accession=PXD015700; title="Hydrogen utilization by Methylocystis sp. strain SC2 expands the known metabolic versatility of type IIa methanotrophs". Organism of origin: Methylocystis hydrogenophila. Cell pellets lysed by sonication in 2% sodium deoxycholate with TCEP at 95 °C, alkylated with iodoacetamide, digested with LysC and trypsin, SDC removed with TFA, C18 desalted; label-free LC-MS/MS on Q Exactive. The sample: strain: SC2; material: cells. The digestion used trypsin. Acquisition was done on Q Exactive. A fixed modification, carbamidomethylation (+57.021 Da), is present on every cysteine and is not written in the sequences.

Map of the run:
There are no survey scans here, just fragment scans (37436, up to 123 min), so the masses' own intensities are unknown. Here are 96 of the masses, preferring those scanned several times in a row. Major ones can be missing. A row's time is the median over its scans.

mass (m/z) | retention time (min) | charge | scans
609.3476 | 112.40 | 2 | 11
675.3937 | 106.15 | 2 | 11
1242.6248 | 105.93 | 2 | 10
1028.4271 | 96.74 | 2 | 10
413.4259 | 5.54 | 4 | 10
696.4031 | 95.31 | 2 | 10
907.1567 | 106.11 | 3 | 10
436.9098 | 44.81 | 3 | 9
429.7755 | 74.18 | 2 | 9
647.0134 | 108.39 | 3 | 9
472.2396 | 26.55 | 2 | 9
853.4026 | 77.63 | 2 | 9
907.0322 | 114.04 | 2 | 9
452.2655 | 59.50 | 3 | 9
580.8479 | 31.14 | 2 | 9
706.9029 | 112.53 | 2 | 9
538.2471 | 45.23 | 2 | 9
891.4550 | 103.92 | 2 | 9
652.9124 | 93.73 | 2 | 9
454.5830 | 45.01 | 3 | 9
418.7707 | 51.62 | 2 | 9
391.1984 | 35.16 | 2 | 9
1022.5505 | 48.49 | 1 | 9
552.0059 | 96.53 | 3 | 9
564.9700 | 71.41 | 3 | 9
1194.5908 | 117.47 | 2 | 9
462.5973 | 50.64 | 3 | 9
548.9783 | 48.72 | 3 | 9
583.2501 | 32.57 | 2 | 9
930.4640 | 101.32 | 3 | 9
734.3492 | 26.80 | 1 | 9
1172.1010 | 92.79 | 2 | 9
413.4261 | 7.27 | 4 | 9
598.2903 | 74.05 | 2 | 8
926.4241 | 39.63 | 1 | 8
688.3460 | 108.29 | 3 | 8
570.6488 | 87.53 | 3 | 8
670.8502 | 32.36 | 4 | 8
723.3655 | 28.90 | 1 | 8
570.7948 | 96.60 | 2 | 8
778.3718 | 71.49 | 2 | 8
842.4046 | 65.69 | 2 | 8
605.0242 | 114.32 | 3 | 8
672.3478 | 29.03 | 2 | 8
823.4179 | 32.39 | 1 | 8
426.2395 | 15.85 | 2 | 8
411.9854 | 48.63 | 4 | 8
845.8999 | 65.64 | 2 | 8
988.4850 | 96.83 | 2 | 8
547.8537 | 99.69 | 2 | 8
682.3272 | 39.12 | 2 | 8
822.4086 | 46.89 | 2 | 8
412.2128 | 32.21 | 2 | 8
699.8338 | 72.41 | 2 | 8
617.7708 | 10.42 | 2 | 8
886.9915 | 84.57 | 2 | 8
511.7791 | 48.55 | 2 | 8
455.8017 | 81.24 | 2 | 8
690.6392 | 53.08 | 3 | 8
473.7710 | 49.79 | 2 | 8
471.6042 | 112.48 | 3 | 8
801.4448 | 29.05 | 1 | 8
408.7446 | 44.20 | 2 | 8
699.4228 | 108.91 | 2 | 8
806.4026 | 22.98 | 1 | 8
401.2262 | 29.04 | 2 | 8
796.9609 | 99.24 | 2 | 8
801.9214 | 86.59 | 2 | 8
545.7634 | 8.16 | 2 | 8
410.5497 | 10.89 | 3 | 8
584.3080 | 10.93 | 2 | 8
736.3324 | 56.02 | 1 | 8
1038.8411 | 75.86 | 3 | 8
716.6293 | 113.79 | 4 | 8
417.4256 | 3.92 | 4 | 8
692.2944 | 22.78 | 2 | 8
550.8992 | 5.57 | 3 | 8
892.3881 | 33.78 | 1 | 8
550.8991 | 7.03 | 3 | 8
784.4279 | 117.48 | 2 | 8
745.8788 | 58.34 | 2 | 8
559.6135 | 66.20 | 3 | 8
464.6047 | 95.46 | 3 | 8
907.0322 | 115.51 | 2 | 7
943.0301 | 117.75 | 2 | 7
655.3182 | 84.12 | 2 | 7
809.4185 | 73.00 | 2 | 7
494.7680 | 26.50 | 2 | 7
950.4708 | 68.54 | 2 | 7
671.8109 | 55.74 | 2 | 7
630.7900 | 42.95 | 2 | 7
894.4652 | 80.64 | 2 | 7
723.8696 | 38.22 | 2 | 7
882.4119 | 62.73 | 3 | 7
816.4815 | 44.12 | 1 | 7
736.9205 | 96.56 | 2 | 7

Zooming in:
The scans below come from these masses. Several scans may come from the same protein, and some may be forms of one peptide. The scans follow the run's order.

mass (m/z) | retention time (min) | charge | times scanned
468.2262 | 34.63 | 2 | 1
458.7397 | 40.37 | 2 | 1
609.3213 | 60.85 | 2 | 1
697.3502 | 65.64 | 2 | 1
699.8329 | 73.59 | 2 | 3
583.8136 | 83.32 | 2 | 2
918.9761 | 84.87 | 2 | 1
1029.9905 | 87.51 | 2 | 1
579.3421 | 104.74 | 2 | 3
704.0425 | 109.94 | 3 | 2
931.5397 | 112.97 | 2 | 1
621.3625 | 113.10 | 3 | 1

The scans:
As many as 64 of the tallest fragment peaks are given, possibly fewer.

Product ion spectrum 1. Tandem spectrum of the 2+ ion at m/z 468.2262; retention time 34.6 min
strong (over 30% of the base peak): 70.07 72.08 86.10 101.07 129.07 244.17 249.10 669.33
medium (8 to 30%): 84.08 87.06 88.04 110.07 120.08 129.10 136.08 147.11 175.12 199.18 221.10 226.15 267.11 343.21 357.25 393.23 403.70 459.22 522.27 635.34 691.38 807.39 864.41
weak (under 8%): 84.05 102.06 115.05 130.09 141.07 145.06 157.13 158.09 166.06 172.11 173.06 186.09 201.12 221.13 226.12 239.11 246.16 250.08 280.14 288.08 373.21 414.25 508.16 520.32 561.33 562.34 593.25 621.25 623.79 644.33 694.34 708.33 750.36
Annotated peaks:
y2: 244.17
imm(L/I): 86.10
b2: 129.07
imm(P): 70.07
a2: 101.07
y8: 864.41
y1-H2O: 129.10
y7: 807.39
y1: 147.11
imm(K-NH3): 84.08
y2-H2O: 226.15
prec-H2O++: 459.22
imm(D): 88.04
imm(Y): 136.08
int(GG-CO): 87.06
y5: 635.34
y3: 357.25
y4: 520.32
y6: 750.36
y1-NH3: 130.09
int(GG): 115.05
b3: 186.09
a3: 158.09
int(GDD): 288.08
int(GD): 173.06
int(GD-CO): 145.06
Top candidate: AGGDDYLPK - secure, 99%
From: Response regulator transcription factor (F7D13_03820, A0ABX6EF09, Methylocystis rosea)

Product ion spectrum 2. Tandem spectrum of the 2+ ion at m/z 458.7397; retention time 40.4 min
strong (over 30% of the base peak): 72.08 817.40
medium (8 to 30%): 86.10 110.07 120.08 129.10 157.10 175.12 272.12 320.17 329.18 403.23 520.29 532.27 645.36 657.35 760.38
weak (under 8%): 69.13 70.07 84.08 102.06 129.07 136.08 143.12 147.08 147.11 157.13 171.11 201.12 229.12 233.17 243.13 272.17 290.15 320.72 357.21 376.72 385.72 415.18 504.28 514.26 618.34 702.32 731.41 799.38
Annotated peaks:
imm(V): 72.08
y7: 817.40
imm(L/I): 86.10
y4: 532.27
y5: 645.36
y1: 175.12
y6: 760.38
b3: 272.12
b2: 157.10
y3: 403.23
a2: 129.10
int(DL-CO): 201.12
y2: 290.15
y4-H2O: 514.26
int(DL): 229.12
imm(E): 102.06
int(GDLE): 415.18
int(LE): 243.13
Top candidate: VGDLELDR - secure, 99%
From: Response regulator transcription factor (F7D13_03820, A0ABX6EF09, Methylocystis rosea)

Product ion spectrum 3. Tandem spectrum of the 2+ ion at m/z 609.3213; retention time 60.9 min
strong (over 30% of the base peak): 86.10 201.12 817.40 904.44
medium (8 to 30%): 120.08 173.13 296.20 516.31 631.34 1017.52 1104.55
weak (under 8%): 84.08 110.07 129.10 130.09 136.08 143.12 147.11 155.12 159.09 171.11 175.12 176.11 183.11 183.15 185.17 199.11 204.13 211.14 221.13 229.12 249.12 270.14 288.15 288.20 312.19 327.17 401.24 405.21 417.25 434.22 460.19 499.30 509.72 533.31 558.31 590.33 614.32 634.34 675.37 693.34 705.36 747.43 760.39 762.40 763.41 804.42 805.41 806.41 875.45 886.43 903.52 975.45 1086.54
Annotated peaks:
imm(L/I): 86.10
y8: 904.44
b2: 201.12
y7: 817.40
a2: 173.13
y10: 1104.55
y9: 1017.52
b3-H2O: 296.20
y4: 516.31
y5: 631.34
y2: 288.20
y1: 175.12
b2-H2O: 183.11
y6: 760.39
y3: 417.25
int(SLS): 288.15
y8-H2O: 886.43
y10-H2O: 1086.54
b4: 401.24
int(SLS-H2O): 270.14
int(VE): 229.12
Top candidate: ISLSGEDVELR - secure, 99%
From: Blue-light-activated histidine kinase (EHO51_15605, A0A3G8M8D5, Methylocystis rosea)

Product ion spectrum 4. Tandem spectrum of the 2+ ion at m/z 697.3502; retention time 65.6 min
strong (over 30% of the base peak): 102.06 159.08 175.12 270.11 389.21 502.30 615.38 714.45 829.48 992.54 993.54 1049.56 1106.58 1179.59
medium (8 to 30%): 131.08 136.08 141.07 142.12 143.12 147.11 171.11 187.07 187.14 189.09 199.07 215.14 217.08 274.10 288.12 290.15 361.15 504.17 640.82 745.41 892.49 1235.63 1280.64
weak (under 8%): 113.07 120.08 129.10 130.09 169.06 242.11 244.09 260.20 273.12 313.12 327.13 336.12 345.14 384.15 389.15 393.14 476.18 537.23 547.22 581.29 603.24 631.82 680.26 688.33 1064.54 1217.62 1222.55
Annotated peaks:
y10: 1106.58
y5: 615.38
y7: 829.48
y3: 389.21
y4: 502.30
y9: 1049.56
y6: 714.45
b2: 159.08
y1: 175.12
imm(E): 102.06
y8: 992.54
b3-H2O: 270.11
b2-H2O: 141.07
y2: 290.15
imm(Y): 136.08
a2: 131.08
y11: 1235.63
int(SE-H2O): 199.07
int(SE): 217.08
b3: 288.12
int(SE-CO): 189.09
int(EG): 187.07
int(SEG): 274.10
int(GGYD): 393.14
y11-H2O: 1217.62
int(GYD): 336.12
b5-H2O: 384.15
b4-H2O: 327.13
int(EGG): 244.09
int(EG-H2O): 169.06
b6-H2O: 547.22
b4: 345.14
b7: 680.26
y2-NH3: 273.12
Top candidate: ASEGGYDVLIVDR - secure, 99%
From: Response regulator transcription factor (F7D13_03820, A0ABX6EF09, Methylocystis rosea)

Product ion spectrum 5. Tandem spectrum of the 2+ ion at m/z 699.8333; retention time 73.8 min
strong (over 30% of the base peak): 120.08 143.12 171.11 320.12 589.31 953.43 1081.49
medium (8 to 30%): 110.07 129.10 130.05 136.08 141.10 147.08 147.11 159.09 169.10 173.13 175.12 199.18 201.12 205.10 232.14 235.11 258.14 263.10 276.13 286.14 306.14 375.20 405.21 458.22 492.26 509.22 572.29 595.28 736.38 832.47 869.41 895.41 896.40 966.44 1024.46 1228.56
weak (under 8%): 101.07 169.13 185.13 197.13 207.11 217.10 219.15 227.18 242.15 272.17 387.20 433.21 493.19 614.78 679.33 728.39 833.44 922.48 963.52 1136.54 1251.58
Annotated peaks: none
Top candidate: no confident match

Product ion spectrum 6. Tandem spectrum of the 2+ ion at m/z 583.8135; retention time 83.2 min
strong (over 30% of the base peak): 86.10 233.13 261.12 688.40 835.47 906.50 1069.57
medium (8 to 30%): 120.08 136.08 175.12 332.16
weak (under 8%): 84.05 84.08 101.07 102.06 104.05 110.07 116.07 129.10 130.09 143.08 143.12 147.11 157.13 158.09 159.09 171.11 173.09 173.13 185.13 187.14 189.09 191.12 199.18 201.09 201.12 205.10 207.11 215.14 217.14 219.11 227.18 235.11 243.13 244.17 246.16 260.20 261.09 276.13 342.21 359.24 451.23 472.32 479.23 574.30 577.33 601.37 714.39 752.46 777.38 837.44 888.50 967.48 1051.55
Annotated peaks:
a2: 233.13
y8: 906.50
b2: 261.12
y9: 1069.57
y7: 835.47
imm(L/I): 86.10
y6: 688.40
imm(Y): 136.08
b3: 332.16
imm(F): 120.08
y1: 175.12
y4: 472.32
y5: 601.37
imm(E): 102.06
int(LA-CO): 157.13
int(YA): 235.11
y2: 246.16
int(YA-CO): 207.11
int(LL): 227.18
y3: 359.24
imm(E-H2O): 84.05
a4: 451.23
b4: 479.23
int(LL-CO): 199.18
int(EL): 243.13
int(AF-CO): 191.12
int(LA): 185.13
y3-NH3: 342.21
y8-H2O: 888.50
y1-NH3: 158.09
int(EL-CO): 215.14
int(AF): 219.11
Top candidate: PYAFSELLAR - secure, 99%
From: Response regulator transcription factor (F7D13_03820, A0ABX6EF09, Methylocystis rosea)

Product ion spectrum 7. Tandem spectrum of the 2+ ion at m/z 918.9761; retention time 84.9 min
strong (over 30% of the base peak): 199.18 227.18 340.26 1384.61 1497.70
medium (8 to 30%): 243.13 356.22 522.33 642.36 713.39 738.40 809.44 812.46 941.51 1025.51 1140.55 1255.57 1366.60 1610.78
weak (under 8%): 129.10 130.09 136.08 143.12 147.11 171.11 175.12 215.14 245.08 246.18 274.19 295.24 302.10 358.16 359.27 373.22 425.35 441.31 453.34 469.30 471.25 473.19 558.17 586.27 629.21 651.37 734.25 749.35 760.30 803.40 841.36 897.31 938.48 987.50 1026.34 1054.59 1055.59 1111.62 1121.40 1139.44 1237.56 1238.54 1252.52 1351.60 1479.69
Annotated peaks:
b2: 227.18
a2: 199.18
y12: 1384.61
b3: 340.26
y13: 1497.70
y11: 1255.57
y9: 1025.51
y14: 1610.78
y10: 1140.55
y4: 522.33
y7: 809.44
int(IIE): 356.22
y6: 738.40
int(IE): 243.13
y12-H2O: 1366.60
int(LIIE): 469.30
y8: 938.48
y2: 246.18
y1: 147.11
y3: 359.27
y5: 651.37
int(IE-CO): 215.14
imm(Y): 136.08
b4: 453.34
y1-H2O: 129.10
y1-NH3: 130.09
y11-NH3: 1238.54
a4: 425.35
int(IIED): 471.25
y11-H2O: 1237.56
int(IED): 358.16
int(IEDD): 473.19
y13-H2O: 1479.69
int(ED): 245.08
y13++: 749.35
Top candidate: ILIIEDDSEASEYLVK - secure, 99%
From: Response regulator transcription factor (F7D13_03820, A0ABX6EF09, Methylocystis rosea)

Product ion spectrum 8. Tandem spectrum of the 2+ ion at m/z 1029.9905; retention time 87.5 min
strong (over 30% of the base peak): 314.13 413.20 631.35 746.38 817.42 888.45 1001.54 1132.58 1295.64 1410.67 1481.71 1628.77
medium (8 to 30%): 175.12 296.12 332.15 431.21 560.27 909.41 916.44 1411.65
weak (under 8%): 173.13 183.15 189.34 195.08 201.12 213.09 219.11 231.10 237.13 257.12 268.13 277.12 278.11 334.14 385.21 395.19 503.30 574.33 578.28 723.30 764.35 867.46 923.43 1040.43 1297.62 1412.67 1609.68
Annotated peaks: none
Top candidate: not identified

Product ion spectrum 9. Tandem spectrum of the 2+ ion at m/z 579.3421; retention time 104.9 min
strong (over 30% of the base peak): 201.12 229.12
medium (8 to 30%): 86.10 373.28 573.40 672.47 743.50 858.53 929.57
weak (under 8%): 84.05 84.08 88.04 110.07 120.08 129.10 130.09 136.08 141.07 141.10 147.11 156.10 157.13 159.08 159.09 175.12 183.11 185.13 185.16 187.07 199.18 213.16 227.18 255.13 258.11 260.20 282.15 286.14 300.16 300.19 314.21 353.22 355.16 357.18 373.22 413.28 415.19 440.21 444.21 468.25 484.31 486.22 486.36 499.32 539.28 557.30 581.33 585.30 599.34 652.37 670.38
Annotated peaks:
b2: 201.12
int(DL): 229.12
imm(L/I): 86.10
y3: 373.28
y1: 147.11
y2: 260.20
b2-H2O: 183.11
y1-H2O: 129.10
b5-H2O: 539.28
y1-NH3: 130.09
y4: 486.36
imm(D): 88.04
imm(K-NH3): 84.08
b5: 557.30
int(LL-CO): 199.18
imm(E-H2O): 84.05
int(LL): 227.18
int(ELN): 357.18
int(SELN): 444.21
Top candidate: LSELNDLLLK - probable, 85%; anything else - outside chance, 15%
From: Blue-light-activated histidine kinase (EHO51_15605, A0A3G8M8D5, Methylocystis rosea)

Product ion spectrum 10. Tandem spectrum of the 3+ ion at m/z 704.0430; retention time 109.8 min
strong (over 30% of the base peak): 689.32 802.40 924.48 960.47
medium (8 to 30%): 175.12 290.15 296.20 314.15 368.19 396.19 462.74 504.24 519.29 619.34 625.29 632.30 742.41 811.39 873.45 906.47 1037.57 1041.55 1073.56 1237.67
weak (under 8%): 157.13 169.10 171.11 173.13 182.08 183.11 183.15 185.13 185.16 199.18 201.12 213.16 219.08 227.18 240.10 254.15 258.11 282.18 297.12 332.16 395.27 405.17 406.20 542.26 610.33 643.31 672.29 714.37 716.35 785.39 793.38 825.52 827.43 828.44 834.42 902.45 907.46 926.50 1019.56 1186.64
Annotated peaks:
y6: 689.32
y9: 960.47
y7: 802.40
b9: 924.48
y2: 290.15
y1: 175.12
y10: 1073.56
y8: 873.45
b8: 811.39
b10: 1037.57
b6-H2O: 625.29
b9-H2O: 906.47
b12: 1237.67
b4-H2O: 396.19
y4: 504.24
y5: 632.30
y7-NH3: 785.39
b6: 643.31
y3: 405.17
int(LS-H2O): 183.11
b2-H2O: 240.10
b8-H2O: 793.38
b3-H2O: 297.12
y11: 1186.64
b10-H2O: 1019.56
int(LS): 201.12
y6-NH3: 672.29
int(LI): 227.18
int(PALI): 395.27
int(LI-CO): 199.18
int(PAL): 282.18
int(LS-CO): 173.13
int(AL-CO): 157.13
int(AL): 185.13
b5: 542.26
int(LG): 171.11
int(PA): 169.10
b2: 258.11
Top candidate: EQGVQTPALILSALGQVDDR - secure, 99%
From: Response regulator transcription factor (F7D13_03820, A0ABX6EF09, Methylocystis rosea)

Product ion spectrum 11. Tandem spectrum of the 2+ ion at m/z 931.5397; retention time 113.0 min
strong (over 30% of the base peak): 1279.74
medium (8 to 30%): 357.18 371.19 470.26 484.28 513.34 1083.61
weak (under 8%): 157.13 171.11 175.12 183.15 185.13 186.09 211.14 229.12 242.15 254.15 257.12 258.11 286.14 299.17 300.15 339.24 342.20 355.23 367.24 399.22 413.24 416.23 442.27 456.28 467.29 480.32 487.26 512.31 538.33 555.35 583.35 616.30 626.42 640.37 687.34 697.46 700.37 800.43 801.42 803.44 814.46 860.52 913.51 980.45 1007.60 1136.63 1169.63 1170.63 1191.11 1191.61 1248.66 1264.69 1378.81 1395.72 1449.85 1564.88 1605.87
Annotated peaks:
y13: 1279.74
b5: 484.28
y11: 1083.61
y9: 913.51
int(LDA): 300.15
b6: 583.35
b2: 185.13
b4: 413.24
y8: 800.43
y5: 487.26
int(AVPV): 367.24
y4: 416.23
y7: 687.34
int(DAV): 286.14
a2: 157.13
y14: 1378.81
int(AV): 171.11
a5: 456.28
int(PVG): 254.15
y13++: 640.37
int(LD): 229.12
y6: 616.30
y15: 1449.85
y1: 175.12
int(PVGII): 480.32
y16: 1564.88
int(LDAV): 399.22
Top candidate: ALLDAVPVGIIIAEAPSGR - secure, 99%
From: Blue-light-activated histidine kinase (EHO51_15605, A0A3G8M8D5, Methylocystis rosea)

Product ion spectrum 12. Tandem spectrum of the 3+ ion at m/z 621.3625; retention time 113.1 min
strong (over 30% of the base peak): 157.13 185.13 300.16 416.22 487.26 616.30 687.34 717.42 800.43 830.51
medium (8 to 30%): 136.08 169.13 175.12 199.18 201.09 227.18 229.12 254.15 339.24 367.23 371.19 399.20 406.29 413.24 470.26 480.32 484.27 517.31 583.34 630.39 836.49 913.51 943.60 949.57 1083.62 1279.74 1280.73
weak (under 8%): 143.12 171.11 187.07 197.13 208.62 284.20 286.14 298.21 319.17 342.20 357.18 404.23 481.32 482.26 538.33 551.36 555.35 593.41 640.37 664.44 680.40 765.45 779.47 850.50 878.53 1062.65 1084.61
Same neutral mass as scan 11, in a different charge state and at about the same time. Shared peaks include scan 11's y5, y6, y7, y8, y9, y11, y13 and y13++.
Annotated peaks:
y7: 687.34
y8: 800.43
y4: 416.22
y6: 616.30
y5: 487.26
a2: 157.13
b2: 185.13
y9: 913.51
int(AVPV): 367.23
b6: 583.34
int(PVGII): 480.32
int(PVG): 254.15
b9: 836.49
b4: 413.24
int(LL): 227.18
b10: 949.57
y1: 175.12
int(LL-CO): 199.18
int(VP-CO): 169.13
b5: 484.27
y11: 1083.62
y13: 1279.74
int(LD): 229.12
y4-NH3: 399.20
int(AE): 201.09
y13++: 640.37
b3: 298.21
int(GII): 284.20
int(VP): 197.13
int(PVGIII): 593.41
y4++: 208.62
int(LLD): 342.20
b11: 1062.65
int(AV-CO): 143.12
int(AV): 171.11
b7: 680.40
a6: 555.35
b8: 779.47
y3: 319.17
int(DAV): 286.14
Top candidate: ALLDAVPVGIIIAEAPSGR - secure, 99%
From: Blue-light-activated histidine kinase (EHO51_15605, A0A3G8M8D5, Methylocystis rosea)
Likely interfering peptide: ADLLLSIIASAR, charge 2, m/z 621.87; its peaks: b2 187.07, b3 300.16, y4 404.23, y5 517.31, y6 630.39, y7 717.42, y8 830.51, y9 943.60

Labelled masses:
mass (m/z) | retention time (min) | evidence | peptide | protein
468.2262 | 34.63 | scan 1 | AGGDDYLPK | Response regulator transcription factor (A0ABX6EF09)
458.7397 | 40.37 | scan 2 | VGDLELDR | Response regulator transcription factor (A0ABX6EF09)
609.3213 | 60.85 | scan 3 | ISLSGEDVELR | Blue-light-activated histidine kinase (A0A3G8M8D5)
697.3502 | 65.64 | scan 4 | ASEGGYDVLIVDR | Response regulator transcription factor (A0ABX6EF09)
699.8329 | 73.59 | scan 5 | unknown | -
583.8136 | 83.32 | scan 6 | PYAFSELLAR | Response regulator transcription factor (A0ABX6EF09)
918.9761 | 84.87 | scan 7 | ILIIEDDSEASEYLVK | Response regulator transcription factor (A0ABX6EF09)
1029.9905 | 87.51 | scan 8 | unknown | -
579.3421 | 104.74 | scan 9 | LSELNDLLLK | Blue-light-activated histidine kinase (A0A3G8M8D5)
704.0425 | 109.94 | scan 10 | EQGVQTPALILSALGQVDDR | Response regulator transcription factor (A0ABX6EF09)
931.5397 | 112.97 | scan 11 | ALLDAVPVGIIIAEAPSGR | Blue-light-activated histidine kinase (A0A3G8M8D5)
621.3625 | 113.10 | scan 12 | ALLDAVPVGIIIAEAPSGR | Blue-light-activated histidine kinase (A0A3G8M8D5)

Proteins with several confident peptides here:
- Scans 1, 2, 4, 6, 7 and 10: 6 peptides of Response regulator transcription factor (F7D13_03820, A0ABX6EF09, Methylocystis rosea). These scans cover residues 3-18, 40-52, 68-87, 93-111 and 131-138 of its 227 residues.
- Scans 3, 9, 11 and 12: 3 peptides of Blue-light-activated histidine kinase (EHO51_15605, A0A3G8M8D5, Methylocystis rosea). These scans cover residues 138-147, 163-181 and 368-378 of its 478 residues.